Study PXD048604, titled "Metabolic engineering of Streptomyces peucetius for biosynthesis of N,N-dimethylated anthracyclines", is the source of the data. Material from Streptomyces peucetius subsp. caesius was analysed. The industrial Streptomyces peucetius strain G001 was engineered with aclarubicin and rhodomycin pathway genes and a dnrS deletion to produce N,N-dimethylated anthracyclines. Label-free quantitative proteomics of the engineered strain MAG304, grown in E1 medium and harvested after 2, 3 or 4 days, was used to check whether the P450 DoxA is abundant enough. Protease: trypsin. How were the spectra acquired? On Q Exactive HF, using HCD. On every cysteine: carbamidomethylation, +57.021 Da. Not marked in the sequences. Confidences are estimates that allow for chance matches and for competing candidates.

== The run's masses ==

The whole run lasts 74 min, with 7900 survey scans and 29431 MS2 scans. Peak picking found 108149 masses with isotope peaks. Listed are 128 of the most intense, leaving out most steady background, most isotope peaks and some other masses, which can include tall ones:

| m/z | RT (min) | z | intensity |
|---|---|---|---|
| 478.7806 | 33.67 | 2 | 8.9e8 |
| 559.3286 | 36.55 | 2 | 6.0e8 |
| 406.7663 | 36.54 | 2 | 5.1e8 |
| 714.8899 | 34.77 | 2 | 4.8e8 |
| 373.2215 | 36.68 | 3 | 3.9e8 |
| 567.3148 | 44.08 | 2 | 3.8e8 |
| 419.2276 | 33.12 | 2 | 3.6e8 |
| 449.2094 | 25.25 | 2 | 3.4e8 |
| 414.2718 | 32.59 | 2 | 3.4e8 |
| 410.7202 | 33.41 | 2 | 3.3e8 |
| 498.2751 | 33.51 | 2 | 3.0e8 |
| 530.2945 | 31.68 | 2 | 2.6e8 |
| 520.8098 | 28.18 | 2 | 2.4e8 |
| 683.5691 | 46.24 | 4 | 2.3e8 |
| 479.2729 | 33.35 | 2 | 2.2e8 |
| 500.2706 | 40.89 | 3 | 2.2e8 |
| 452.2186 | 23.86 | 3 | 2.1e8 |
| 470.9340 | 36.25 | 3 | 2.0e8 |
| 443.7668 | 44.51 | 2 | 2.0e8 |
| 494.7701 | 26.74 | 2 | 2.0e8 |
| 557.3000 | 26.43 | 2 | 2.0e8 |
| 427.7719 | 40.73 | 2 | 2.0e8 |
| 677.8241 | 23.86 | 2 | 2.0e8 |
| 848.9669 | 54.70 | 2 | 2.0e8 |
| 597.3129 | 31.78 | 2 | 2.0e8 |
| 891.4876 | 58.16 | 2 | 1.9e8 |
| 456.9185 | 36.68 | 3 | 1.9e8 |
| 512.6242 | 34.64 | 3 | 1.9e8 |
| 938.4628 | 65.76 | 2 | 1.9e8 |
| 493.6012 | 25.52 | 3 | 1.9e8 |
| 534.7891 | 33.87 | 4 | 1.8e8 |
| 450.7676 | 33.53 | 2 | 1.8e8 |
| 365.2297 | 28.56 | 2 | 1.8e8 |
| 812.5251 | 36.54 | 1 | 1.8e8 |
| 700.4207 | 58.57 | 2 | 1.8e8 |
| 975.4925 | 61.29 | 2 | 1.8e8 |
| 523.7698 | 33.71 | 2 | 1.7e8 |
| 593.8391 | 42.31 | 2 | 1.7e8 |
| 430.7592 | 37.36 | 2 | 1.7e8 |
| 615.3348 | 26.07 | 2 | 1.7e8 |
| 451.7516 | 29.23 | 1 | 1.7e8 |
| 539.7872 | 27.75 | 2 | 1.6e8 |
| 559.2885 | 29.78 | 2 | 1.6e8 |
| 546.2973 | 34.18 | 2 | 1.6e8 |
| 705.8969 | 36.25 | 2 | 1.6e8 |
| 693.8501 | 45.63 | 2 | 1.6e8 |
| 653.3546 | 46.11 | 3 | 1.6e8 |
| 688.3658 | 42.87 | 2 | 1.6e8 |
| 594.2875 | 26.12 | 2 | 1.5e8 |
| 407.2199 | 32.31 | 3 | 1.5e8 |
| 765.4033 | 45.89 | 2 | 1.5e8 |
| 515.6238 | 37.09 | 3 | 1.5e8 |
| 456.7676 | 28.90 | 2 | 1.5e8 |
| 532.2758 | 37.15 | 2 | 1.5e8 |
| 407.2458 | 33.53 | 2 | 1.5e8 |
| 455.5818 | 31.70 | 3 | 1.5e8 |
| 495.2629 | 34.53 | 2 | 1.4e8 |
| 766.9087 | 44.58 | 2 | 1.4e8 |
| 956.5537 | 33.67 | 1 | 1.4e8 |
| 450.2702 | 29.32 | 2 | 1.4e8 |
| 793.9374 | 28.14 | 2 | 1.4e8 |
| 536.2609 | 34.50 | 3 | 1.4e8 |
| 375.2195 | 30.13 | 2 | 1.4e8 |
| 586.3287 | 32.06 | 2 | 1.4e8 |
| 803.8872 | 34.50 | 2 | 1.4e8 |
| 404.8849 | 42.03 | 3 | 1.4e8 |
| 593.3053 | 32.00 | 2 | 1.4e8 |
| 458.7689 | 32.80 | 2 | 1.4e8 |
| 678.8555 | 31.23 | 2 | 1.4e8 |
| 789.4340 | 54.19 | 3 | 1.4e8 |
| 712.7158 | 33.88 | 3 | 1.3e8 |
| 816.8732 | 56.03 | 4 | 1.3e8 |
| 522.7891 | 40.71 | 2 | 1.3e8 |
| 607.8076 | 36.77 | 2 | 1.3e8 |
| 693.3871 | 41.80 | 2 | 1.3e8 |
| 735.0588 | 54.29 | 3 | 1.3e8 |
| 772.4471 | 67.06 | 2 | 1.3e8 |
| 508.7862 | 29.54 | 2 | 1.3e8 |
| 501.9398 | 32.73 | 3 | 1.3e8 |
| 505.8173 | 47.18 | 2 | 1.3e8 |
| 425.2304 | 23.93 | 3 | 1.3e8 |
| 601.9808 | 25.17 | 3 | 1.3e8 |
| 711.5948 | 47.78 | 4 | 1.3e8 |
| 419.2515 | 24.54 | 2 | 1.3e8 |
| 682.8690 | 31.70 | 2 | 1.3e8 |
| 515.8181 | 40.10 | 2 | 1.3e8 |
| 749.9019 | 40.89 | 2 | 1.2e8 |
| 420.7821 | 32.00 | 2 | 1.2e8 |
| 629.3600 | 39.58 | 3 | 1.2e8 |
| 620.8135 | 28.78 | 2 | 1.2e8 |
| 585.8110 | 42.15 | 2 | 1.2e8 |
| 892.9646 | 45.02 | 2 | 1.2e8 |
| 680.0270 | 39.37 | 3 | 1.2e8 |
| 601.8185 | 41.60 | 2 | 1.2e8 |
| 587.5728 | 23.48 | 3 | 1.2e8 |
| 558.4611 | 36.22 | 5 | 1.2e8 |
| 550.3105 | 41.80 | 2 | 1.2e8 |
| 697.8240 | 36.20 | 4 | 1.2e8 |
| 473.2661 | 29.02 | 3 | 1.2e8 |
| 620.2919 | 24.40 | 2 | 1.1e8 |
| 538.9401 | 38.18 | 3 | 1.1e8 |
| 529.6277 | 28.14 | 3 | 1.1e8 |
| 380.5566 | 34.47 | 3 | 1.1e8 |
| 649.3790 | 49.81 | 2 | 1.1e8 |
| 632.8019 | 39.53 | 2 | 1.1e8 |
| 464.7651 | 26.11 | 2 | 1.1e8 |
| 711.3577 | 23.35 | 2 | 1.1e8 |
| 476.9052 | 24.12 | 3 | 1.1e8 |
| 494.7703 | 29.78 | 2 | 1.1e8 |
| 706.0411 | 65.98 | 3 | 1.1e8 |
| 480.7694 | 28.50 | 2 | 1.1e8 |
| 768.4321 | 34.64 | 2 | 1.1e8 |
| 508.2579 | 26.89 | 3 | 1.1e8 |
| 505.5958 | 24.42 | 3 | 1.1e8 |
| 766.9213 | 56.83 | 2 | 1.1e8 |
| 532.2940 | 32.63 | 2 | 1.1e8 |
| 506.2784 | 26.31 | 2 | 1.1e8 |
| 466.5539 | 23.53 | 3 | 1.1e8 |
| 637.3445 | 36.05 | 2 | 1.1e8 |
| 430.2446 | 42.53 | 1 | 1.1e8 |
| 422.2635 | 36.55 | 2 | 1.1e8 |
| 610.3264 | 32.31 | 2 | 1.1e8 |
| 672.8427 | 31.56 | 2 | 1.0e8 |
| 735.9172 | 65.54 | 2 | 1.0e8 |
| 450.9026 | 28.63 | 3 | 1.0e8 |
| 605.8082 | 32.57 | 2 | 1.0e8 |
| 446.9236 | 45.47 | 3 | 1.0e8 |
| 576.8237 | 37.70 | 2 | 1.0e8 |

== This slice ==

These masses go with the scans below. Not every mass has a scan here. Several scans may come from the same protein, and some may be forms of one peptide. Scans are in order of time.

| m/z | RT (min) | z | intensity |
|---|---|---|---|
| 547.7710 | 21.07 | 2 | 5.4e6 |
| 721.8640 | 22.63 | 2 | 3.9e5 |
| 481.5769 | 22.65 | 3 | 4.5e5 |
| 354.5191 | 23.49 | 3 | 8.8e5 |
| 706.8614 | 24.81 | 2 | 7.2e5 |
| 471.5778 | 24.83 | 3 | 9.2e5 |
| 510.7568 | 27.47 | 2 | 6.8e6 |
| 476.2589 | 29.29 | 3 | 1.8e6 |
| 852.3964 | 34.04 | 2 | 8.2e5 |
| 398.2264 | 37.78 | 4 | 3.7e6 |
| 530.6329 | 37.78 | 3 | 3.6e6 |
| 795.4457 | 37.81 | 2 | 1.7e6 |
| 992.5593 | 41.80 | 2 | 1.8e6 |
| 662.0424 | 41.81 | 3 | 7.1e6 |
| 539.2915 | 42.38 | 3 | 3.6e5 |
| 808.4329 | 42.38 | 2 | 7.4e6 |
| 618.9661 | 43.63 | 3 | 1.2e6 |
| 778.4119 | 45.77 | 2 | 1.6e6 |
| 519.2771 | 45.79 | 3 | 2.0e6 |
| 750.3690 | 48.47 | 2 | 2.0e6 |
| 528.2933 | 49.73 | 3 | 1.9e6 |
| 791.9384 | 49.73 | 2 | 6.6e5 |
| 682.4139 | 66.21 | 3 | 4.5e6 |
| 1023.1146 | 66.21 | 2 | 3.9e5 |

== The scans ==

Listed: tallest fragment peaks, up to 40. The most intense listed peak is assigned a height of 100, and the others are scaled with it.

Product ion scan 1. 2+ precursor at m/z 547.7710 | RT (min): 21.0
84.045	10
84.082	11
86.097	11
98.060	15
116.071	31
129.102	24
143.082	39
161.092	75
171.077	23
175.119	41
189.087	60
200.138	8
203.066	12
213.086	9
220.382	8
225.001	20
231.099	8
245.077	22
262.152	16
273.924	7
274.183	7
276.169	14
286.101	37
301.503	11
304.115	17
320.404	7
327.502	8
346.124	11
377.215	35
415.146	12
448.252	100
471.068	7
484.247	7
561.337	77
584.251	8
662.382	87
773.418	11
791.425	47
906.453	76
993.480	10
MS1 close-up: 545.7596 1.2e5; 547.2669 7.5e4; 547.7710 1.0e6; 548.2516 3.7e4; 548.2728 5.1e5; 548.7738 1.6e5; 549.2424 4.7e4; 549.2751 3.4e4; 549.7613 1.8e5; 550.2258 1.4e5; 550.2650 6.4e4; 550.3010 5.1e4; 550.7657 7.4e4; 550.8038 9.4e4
Rank 1: TSDETLATTR
Assignment confidence: very high, 99%
From: 3-hydroxyacyl-CoA dehydrogenase family protein (OGH68_25120, A0ABY6IE16)
Ions assigned: [(448.25, "y4"), (662.38, "y6"), (561.34, "y5"), (906.45, "y8"), (161.09, "a2"), (189.09, "b2"), (791.43, "y7"), (175.12, "y1"), (286.10, "b3-H2O"), (377.22, "y3"), (171.08, "b2-H2O"), (245.08, "int(DE)"), (304.12, "b3"), (276.17, "y2"), (415.15, "b4-H2O"), (203.07, "int(SD)"), (773.42, "y7-H2O"), (86.10, "Imm-L/I"), (346.12, "int(DET)"), (993.48, "y9"), (84.05, "Imm-E-H2O"), (213.09, "int(ET-H2O)"), (231.10, "int(ET)")]

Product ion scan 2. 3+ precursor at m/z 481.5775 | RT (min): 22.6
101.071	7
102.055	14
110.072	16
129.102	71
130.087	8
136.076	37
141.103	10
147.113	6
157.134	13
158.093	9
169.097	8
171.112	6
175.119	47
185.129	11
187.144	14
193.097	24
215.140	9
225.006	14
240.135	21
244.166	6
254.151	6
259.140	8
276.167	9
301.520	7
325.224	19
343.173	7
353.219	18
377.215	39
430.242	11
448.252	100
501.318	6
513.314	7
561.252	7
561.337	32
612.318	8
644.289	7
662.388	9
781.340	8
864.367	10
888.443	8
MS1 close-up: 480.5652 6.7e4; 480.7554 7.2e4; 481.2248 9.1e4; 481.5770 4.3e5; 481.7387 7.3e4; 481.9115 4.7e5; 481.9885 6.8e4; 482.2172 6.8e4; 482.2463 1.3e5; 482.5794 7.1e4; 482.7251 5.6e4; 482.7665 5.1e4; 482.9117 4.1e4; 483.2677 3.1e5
Against scan 1, this peptide measures about 348.18 Da heavier. Recurring here: scan 1's y1, y2, y3, y4, y5 and y6.
Rank 1: GYKTSDETLATTR
Assignment confidence: very high, 99%
From: 3-hydroxyacyl-CoA dehydrogenase family protein (OGH68_25120, A0ABY6IE16)
Ions assigned: [(448.25, "y4"), (175.12, "y1"), (377.22, "y3"), (136.08, "Imm-Y"), (561.34, "y5"), (193.10, "a2"), (187.14, "int(TL-CO)"), (102.06, "Imm-E"), (157.13, "int(LA-CO)"), (185.13, "int(LA)"), (430.24, "y4-H2O"), (864.37, "b8-H2O"), (158.09, "y1-NH3"), (276.17, "y2"), (662.39, "y6"), (215.14, "int(TL)"), (259.14, "y2-NH3"), (781.34, "b7"), (888.44, "y8-H2O")]

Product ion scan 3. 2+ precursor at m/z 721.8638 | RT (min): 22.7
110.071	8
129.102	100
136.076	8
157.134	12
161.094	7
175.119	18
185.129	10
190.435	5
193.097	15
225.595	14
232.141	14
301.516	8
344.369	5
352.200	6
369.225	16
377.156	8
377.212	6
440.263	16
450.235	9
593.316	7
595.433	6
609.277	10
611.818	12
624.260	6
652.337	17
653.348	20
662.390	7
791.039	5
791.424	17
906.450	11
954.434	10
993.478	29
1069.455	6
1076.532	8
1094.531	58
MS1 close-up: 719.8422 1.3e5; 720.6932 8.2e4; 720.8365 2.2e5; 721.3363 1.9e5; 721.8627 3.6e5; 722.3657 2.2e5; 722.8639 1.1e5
Same neutral mass as scan 2, in a different charge state and at about the same time. Recurring here: that scan's y1, y3 and y6.
Rank 1: GYKTSDETLATTR
Assignment confidence: very high, 99%
From: 3-hydroxyacyl-CoA dehydrogenase family protein (OGH68_25120, A0ABY6IE16)
Ions assigned: [(1094.53, "y10"), (993.48, "y9"), (175.12, "y1"), (791.42, "y7"), (193.10, "a2"), (611.82, "y11++"), (906.45, "y8"), (450.24, "b4"), (1076.53, "y10-H2O"), (136.08, "Imm-Y"), (662.39, "y6"), (377.21, "y3")]

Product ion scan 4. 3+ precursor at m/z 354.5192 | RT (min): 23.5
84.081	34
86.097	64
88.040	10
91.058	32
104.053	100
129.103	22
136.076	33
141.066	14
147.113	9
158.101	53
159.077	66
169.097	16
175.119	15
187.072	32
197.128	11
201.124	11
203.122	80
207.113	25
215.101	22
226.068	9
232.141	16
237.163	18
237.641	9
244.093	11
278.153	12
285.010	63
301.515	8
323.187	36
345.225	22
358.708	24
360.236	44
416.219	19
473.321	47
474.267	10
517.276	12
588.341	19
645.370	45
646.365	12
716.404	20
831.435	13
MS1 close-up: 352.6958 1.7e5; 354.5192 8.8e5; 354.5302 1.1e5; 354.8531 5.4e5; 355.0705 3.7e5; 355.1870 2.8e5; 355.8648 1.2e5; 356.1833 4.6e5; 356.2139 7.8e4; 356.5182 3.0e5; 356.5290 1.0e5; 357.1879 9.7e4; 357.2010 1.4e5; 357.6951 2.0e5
Rank 1: MVDAGDIGRK
Assignment confidence: very high, 99%
From: 3-hydroxyacyl-CoA dehydrogenase family protein (OGH68_25120, A0ABY6IE16)
Ions assigned: [(104.05, "Imm-M"), (203.12, "a2"), (159.08, "int(DA-CO)"), (86.10, "Imm-L/I"), (473.32, "y4"), (645.37, "y6"), (360.24, "y3"), (323.19, "y6++"), (84.08, "Imm-K-NH3"), (187.07, "int(DA)"), (358.71, "y7++"), (129.10, "y1-H2O"), (215.10, "int(VD)"), (716.40, "y7"), (588.34, "y5"), (416.22, "y8++"), (237.16, "y4++"), (831.44, "y8"), (244.09, "int(DAG)"), (88.04, "Imm-D"), (147.11, "y1")]

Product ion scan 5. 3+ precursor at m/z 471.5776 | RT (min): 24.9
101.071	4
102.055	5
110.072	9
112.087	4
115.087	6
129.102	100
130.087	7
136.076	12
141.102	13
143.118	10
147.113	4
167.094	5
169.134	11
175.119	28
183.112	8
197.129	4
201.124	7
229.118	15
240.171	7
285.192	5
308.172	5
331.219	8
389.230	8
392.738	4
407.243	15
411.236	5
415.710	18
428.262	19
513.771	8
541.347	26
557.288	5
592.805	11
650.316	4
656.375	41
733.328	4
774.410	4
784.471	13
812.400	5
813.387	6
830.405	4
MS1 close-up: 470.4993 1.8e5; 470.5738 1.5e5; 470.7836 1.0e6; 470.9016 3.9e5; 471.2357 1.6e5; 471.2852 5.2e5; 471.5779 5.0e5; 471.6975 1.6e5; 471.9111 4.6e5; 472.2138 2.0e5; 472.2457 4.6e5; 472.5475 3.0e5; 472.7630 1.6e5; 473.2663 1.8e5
Rank 1: LDASPVPTGEDRR
Assignment confidence: very high, 99%
Ions assigned: [(175.12, "y1"), (415.71, "y7++"), (229.12, "b2"), (592.81, "y11++"), (331.22, "y2"), (513.77, "y9++"), (201.12, "a2"), (813.39, "y7-NH3"), (102.06, "Imm-E"), (812.40, "y7-H2O"), (557.29, "y10++"), (650.32, "y12++"), (112.09, "Imm-R-NH3"), (830.41, "y7")]

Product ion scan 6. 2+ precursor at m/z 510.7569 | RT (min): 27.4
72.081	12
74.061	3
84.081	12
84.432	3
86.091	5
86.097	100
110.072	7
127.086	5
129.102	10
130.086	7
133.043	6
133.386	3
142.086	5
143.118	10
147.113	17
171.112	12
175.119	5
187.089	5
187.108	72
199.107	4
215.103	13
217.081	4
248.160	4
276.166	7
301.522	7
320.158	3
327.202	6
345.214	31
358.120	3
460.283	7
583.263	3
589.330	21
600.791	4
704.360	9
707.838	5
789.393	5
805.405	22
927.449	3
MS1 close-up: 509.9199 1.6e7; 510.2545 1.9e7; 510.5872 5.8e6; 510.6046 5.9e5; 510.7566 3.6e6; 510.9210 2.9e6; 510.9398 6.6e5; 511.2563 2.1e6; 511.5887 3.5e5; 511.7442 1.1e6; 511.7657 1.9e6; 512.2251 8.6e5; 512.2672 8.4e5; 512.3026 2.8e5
Rank 1: DVTDEALTR picked at isotope +1
Assignment confidence: very high, 99%
From: 3-hydroxyacyl-CoA dehydrogenase family protein (OGH68_25120, A0ABY6IE16)
Ions assigned: [(86.10, "Imm-L/I"), (187.11, "a2"), (805.41, "y7"), (589.33, "y5"), (215.10, "b2"), (72.08, "Imm-V"), (704.36, "y6"), (460.28, "y4"), (276.17, "y2"), (175.12, "y1"), (217.08, "int(TD)"), (74.06, "Imm-T")]

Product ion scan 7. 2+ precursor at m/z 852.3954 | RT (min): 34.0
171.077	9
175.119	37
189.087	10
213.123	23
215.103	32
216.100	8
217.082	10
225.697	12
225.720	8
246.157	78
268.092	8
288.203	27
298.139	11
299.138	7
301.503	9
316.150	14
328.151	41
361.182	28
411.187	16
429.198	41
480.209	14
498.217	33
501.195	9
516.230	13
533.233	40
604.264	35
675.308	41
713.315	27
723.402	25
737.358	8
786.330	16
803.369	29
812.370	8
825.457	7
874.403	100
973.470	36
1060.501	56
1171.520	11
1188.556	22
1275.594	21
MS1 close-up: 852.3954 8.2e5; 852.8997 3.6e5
Rank 1: (ac)-AVDTSQSVAQAAGDDAR
Assignment confidence: very high, 99%
Ions assigned: [(874.40, "y9"), (246.16, "y2"), (1060.50, "y11"), (429.20, "b4"), (328.15, "b3"), (675.31, "y7"), (533.23, "y5"), (175.12, "y1"), (973.47, "y10"), (604.26, "y6"), (498.22, "b5-H2O"), (215.10, "int(VD)"), (803.37, "y8"), (361.18, "y3"), (713.32, "b7-H2O"), (213.12, "b2"), (1188.56, "y12"), (1275.59, "y13"), (786.33, "y8-NH3"), (411.19, "b4-H2O"), (316.15, "int(VDT)"), (516.23, "b5"), (298.14, "int(VDT-H2O)"), (189.09, "int(TS)"), (217.08, "int(DT)"), (171.08, "int(TS-H2O)"), (216.10, "int(SQ)")]

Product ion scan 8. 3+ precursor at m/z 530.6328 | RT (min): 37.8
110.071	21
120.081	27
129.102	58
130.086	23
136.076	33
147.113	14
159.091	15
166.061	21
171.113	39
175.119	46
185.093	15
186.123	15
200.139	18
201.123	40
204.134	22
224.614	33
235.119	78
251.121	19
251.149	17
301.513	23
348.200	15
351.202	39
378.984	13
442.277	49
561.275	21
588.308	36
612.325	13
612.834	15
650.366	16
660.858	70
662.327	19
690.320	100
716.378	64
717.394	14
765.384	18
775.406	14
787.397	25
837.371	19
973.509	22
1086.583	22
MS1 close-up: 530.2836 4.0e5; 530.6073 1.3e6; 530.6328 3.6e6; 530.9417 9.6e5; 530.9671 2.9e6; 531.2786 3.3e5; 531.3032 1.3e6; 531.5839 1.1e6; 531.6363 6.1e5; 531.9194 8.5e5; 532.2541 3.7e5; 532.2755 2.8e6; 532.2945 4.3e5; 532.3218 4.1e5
Rank 1: IGVPHLHDEKIFGK
Assignment confidence: very high, 99%
Ions assigned: [(660.86, "y11++"), (129.10, "y1-H2O"), (171.11, "b2"), (351.20, "y3"), (120.08, "Imm-F"), (130.09, "y1-NH3"), (1086.58, "y9"), (204.13, "y2"), (973.51, "y8"), (110.07, "Imm-H"), (186.12, "y2-H2O"), (348.20, "int(PHL)"), (147.11, "y1"), (612.33, "y10++")]

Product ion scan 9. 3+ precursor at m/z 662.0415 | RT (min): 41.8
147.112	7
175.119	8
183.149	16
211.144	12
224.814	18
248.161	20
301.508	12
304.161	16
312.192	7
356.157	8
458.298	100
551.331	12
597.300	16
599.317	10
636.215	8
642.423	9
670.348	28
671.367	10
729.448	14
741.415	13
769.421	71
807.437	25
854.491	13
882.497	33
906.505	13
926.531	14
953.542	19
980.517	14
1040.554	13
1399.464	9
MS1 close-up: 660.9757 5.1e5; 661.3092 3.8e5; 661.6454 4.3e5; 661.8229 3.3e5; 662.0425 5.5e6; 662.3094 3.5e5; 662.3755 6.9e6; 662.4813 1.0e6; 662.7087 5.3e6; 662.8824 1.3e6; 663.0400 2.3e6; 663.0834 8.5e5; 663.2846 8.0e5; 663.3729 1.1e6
Rank 1: LVRDDAVLASNTSAIPITK
Assignment confidence: very high, 99%
From: 3-hydroxyacyl-CoA dehydrogenase family protein (OGH68_25120, A0ABY6IE16)
Ions assigned: [(458.30, "y4"), (769.42, "b7"), (882.50, "b8"), (670.35, "b6"), (248.16, "y2"), (953.54, "b9"), (183.15, "int(IP-CO)"), (729.45, "y7"), (926.53, "y9-H2O"), (1040.55, "b10"), (211.14, "int(IP)"), (599.32, "b5"), (642.42, "y6"), (312.19, "int(PIT)"), (147.11, "y1")]

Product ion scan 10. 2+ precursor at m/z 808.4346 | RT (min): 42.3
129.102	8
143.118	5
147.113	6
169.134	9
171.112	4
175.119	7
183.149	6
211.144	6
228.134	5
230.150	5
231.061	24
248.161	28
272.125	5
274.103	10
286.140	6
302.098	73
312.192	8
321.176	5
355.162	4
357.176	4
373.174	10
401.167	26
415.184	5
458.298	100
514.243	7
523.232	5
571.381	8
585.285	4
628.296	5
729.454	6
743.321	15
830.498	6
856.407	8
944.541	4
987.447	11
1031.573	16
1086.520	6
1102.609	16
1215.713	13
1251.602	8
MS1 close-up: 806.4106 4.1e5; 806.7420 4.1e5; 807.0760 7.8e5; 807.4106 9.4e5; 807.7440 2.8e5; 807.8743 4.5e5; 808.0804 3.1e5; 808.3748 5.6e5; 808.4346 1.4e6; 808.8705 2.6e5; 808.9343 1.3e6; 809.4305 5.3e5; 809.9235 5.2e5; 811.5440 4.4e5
Compared with scan 9, the neutral mass is about 368.25 Da lighter. The peaks in common include scan 9's y1, y2, y4 and y7. Moved by the same mass: scan 9's b6 to 302.10 (b3 here), b7 to 401.17 (b4 here), b9 to 585.29 (b6 here).
Rank 1: DDAVLASNTSAIPITK
Assignment confidence: very high, 99%
From: 3-hydroxyacyl-CoA dehydrogenase family protein (OGH68_25120, A0ABY6IE16)
Ions assigned: [(458.30, "y4"), (302.10, "b3"), (248.16, "y2"), (401.17, "b4"), (231.06, "b2"), (1102.61, "y11"), (1031.57, "y10"), (274.10, "a3"), (373.17, "a4"), (312.19, "int(PIT)"), (129.10, "y1-H2O"), (571.38, "y5"), (147.11, "y1"), (830.50, "y8"), (729.45, "y7"), (211.14, "int(IP)"), (286.14, "int(DAV)"), (183.15, "int(IP-CO)"), (230.15, "y2-H2O"), (143.12, "int(AV-CO)"), (944.54, "y9"), (585.29, "b6"), (171.11, "int(AV)")]
Likely co-fragmented peptide: GDVQEVMLGYSDSSK/2 at m/z 807.87, with b3 272.13, y3 321.18, y5 523.23, b6 628.30, y7 743.32, y8 856.41, y9 987.45, y10 1086.52

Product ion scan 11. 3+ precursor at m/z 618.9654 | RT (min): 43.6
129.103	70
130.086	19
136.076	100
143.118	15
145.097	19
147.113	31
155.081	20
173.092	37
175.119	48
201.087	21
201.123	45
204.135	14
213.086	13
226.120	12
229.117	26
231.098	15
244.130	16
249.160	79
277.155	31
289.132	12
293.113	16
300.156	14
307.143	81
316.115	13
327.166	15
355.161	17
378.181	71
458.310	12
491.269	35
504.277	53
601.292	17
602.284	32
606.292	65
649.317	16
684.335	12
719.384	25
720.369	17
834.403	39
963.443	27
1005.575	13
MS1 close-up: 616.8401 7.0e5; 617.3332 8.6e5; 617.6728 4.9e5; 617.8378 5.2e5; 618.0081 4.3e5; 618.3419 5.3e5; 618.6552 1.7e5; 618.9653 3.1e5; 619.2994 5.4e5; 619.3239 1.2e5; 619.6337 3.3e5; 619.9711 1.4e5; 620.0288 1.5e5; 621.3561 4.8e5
Rank 1: LYESGVATAEDIDIACK
Assignment confidence: low, 50%
Lower-ranked matches: LYESGVATAEDIDLACK, low, 50%
I/L variants: identical fragment masses.
From: 3-hydroxyacyl-CoA dehydrogenase family protein (OGH68_25120, A0ABY6IE16)
Ions assigned (top candidate): [(136.08, "Imm-Y"), (307.14, "y2"), (249.16, "a2"), (378.18, "y3"), (129.10, "y1-H2O"), (606.29, "y5"), (201.12, "int(DI-CO)"), (834.40, "y7"), (173.09, "int(AT)"), (491.27, "y4"), (277.16, "b2"), (147.11, "y1"), (963.44, "y8"), (229.12, "int(DI)"), (719.38, "y6"), (201.09, "int(AE)"), (155.08, "int(AT-H2O)"), (145.10, "int(AT-CO)"), (130.09, "y1-NH3"), (293.11, "int(YE)"), (244.13, "int(SGV)"), (649.32, "b6"), (300.16, "int(DIA)"), (316.12, "int(AED)"), (226.12, "int(SGV-H2O)"), (289.13, "y2-H2O")]

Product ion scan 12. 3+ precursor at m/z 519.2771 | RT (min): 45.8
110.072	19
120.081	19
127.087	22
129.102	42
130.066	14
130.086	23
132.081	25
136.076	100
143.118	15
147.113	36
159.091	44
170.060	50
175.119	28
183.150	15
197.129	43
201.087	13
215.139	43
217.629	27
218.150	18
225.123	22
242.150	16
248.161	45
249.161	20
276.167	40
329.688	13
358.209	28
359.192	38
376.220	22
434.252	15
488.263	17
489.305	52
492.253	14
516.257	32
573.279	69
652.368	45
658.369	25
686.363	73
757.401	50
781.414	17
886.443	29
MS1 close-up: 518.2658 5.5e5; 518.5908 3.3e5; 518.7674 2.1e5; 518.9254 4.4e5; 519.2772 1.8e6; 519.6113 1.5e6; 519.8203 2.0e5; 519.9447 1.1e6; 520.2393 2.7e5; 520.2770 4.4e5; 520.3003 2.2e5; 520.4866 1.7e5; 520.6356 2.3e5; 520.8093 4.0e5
Rank 1: ELGPHGLAEYLQTK
Assignment confidence: high, 90%
Ions assigned: [(136.08, "Imm-Y"), (686.36, "b7-H2O"), (573.28, "b6-H2O"), (489.31, "y4"), (757.40, "b8-H2O"), (652.37, "y5"), (248.16, "y2"), (215.14, "a2"), (129.10, "y1-H2O"), (359.19, "y3-NH3"), (147.11, "y1"), (516.26, "b5-H2O"), (886.44, "b9-H2O"), (358.21, "y3-H2O"), (130.09, "y1-NH3"), (225.12, "b2-H2O"), (376.22, "y3"), (110.07, "Imm-H"), (781.41, "y6"), (242.15, "int(LQ)"), (201.09, "int(AE)")]

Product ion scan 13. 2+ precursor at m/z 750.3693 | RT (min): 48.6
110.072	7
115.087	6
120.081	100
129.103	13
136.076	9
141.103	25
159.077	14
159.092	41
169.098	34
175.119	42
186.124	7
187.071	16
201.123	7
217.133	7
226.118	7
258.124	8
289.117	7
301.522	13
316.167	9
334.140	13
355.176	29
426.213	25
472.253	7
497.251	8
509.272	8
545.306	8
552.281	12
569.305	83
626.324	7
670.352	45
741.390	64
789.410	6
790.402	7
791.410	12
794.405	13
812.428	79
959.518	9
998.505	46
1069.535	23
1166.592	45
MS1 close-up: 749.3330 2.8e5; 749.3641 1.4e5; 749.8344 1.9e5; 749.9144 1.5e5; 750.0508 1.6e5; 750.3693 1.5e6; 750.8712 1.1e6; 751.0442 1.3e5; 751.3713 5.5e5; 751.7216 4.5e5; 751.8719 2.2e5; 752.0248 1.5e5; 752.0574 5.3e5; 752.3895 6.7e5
Rank 1: DAFPAWAATPPAER
Assignment confidence: very high, 99%
Ions assigned: [(120.08, "Imm-F"), (569.31, "y5"), (812.43, "y8"), (741.39, "y7"), (998.51, "y9"), (1166.59, "y11"), (670.35, "y6"), (175.12, "y1"), (159.09, "Imm-W"), (169.10, "int(PA)"), (355.18, "int(PAW)"), (141.10, "int(PA-CO)"), (426.21, "int(PAWA)"), (1069.54, "y10"), (187.07, "b2"), (159.08, "a2"), (334.14, "b3"), (552.28, "y5-NH3"), (316.17, "int(AFP)"), (258.12, "int(AW)"), (497.25, "int(PAWAA)"), (472.25, "y4")]

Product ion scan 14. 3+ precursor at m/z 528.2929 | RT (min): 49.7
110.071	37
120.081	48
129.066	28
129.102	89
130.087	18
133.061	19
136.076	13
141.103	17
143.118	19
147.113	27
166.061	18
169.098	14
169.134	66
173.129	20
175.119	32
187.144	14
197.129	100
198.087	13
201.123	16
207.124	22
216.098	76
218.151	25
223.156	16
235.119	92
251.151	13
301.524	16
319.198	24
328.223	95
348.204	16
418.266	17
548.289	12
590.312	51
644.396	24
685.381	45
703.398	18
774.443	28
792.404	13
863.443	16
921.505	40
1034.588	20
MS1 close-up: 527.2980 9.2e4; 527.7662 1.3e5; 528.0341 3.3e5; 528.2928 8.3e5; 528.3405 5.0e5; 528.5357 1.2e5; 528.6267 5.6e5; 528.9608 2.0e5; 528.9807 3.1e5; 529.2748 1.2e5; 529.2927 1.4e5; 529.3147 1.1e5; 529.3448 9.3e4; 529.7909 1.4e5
Rank 1: TNVPHIFAIGDVTAK
Assignment confidence: very high, 99%
Ions assigned: [(197.13, "int(VP)"), (235.12, "int(PH)"), (129.10, "y1-H2O"), (216.10, "b2"), (169.13, "int(VP-CO)"), (590.31, "y6"), (120.08, "Imm-F"), (921.51, "y9"), (110.07, "Imm-H"), (774.44, "y8"), (147.11, "y1"), (218.15, "y2"), (319.20, "y3"), (207.12, "int(PH-CO)"), (1034.59, "y10"), (703.40, "y7"), (130.09, "y1-NH3"), (418.27, "y4"), (223.16, "int(HI-CO)"), (863.44, "b8-NH3"), (201.12, "y2-NH3"), (348.20, "int(PHI)"), (198.09, "b2-H2O"), (251.15, "int(HI)"), (792.40, "b7-NH3")]

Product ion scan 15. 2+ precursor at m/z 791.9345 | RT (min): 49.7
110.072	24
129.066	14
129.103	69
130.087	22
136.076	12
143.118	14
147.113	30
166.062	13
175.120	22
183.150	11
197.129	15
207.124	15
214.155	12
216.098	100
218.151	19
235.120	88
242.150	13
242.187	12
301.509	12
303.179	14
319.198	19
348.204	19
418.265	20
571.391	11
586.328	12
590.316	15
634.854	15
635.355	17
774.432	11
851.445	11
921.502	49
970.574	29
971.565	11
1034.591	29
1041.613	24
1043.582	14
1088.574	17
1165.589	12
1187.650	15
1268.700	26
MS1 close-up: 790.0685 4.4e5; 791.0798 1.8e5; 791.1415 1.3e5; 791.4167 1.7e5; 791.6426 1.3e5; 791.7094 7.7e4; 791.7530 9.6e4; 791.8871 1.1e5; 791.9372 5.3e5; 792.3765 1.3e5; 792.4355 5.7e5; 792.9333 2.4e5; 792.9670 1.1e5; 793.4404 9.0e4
Same neutral mass as scan 14, at another charge and at about the same time. Recurring here: that scan's y1, y2, y3, y4, y6, y8, y9 and y10.
Rank 1: TNVPHIFAIGDVTAK
Assignment confidence: very high, 99%
Ions assigned: [(216.10, "b2"), (235.12, "int(PH)"), (129.10, "y1-H2O"), (921.50, "y9"), (147.11, "y1"), (1034.59, "y10"), (1268.70, "y12"), (110.07, "Imm-H"), (130.09, "y1-NH3"), (418.27, "y4"), (319.20, "y3"), (348.20, "int(PHI)"), (218.15, "y2"), (635.36, "y12++ M+1"), (207.12, "int(PH-CO)"), (197.13, "int(VP)"), (590.32, "y6"), (634.85, "y12++"), (242.15, "int(AIG)"), (1165.59, "b11"), (586.33, "y11++"), (774.43, "y8")]

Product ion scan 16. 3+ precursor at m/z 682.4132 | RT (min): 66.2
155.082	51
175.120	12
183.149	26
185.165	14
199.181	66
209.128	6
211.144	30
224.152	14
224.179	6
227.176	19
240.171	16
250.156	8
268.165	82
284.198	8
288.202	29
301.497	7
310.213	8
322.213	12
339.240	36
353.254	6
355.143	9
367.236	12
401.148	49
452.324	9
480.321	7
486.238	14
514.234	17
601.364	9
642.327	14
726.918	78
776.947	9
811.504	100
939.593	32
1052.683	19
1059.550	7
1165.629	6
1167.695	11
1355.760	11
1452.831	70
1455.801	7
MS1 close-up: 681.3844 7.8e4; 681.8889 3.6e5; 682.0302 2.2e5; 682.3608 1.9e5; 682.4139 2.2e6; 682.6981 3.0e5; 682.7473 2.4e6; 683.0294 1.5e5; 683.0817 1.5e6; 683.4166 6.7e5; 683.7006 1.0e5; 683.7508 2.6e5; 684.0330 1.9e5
Rank 1: LLGPLVPGMDIKPLIAELR
Assignment confidence: very high, 99%
Ions assigned: [(811.50, "y7"), (268.17, "int(LGP)"), (726.92, "y13++"), (1452.83, "y13"), (199.18, "a2"), (155.08, "int(GP)"), (401.15, "int(PGMD)"), (339.24, "int(IKP)"), (939.59, "y8"), (211.14, "int(PL)"), (288.20, "y2"), (183.15, "int(PL-CO)"), (1052.68, "y9"), (227.18, "b2"), (514.23, "int(PGMDI)"), (642.33, "int(PGMDIK)"), (175.12, "y1"), (367.24, "int(GPLV)"), (1167.70, "y10"), (1355.76, "y12"), (452.32, "int(IKPL)"), (601.36, "y5"), (310.21, "int(PLV)"), (284.20, "b3"), (209.13, "y3++")]

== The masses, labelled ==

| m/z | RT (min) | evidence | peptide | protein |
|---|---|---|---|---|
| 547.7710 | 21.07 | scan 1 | TSDETLATTR | 3-hydroxyacyl-CoA dehydrogenase family protein (A0ABY6IE16) |
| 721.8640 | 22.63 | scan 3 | GYKTSDETLATTR | 3-hydroxyacyl-CoA dehydrogenase family protein (A0ABY6IE16) |
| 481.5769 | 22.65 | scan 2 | GYKTSDETLATTR | 3-hydroxyacyl-CoA dehydrogenase family protein (A0ABY6IE16) |
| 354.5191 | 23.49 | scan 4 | MVDAGDIGRK | 3-hydroxyacyl-CoA dehydrogenase family protein (A0ABY6IE16) |
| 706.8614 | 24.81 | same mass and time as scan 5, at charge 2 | LDASPVPTGEDRR | - |
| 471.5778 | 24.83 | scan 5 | LDASPVPTGEDRR | - |
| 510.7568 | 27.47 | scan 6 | DVTDEALTR picked at isotope +1 | 3-hydroxyacyl-CoA dehydrogenase family protein (A0ABY6IE16) |
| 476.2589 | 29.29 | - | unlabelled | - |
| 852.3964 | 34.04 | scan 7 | (ac)-AVDTSQSVAQAAGDDAR | - |
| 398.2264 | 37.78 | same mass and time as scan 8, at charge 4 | IGVPHLHDEKIFGK | - |
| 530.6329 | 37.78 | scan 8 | IGVPHLHDEKIFGK | - |
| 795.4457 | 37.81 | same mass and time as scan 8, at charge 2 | IGVPHLHDEKIFGK | - |
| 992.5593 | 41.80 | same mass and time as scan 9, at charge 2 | LVRDDAVLASNTSAIPITK | 3-hydroxyacyl-CoA dehydrogenase family protein (A0ABY6IE16) |
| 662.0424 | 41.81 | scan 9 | LVRDDAVLASNTSAIPITK | 3-hydroxyacyl-CoA dehydrogenase family protein (A0ABY6IE16) |
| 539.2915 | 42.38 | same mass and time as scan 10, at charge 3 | DDAVLASNTSAIPITK | 3-hydroxyacyl-CoA dehydrogenase family protein (A0ABY6IE16) |
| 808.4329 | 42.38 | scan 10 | DDAVLASNTSAIPITK | 3-hydroxyacyl-CoA dehydrogenase family protein (A0ABY6IE16) |
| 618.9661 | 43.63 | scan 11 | LYESGVATAEDIDIACK (I or L uncertain) | 3-hydroxyacyl-CoA dehydrogenase family protein (A0ABY6IE16) |
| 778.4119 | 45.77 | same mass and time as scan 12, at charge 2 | ELGPHGLAEYLQTK | - |
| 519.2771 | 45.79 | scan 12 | ELGPHGLAEYLQTK | - |
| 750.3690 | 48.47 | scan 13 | DAFPAWAATPPAER | - |
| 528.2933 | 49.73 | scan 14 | TNVPHIFAIGDVTAK | - |
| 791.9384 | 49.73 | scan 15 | TNVPHIFAIGDVTAK | - |
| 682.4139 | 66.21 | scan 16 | LLGPLVPGMDIKPLIAELR | - |
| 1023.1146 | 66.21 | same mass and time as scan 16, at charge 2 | LLGPLVPGMDIKPLIAELR | - |

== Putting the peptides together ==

- Scans 1, 2, 3, 4, 6, 9, 10 and 11: 7 peptides of 3-hydroxyacyl-CoA dehydrogenase family protein (OGH68_25120, A0ABY6IE16). These scans cover residues 32-40, 106-124, 155-167, 203-219 and 265-274 of its 282 residues.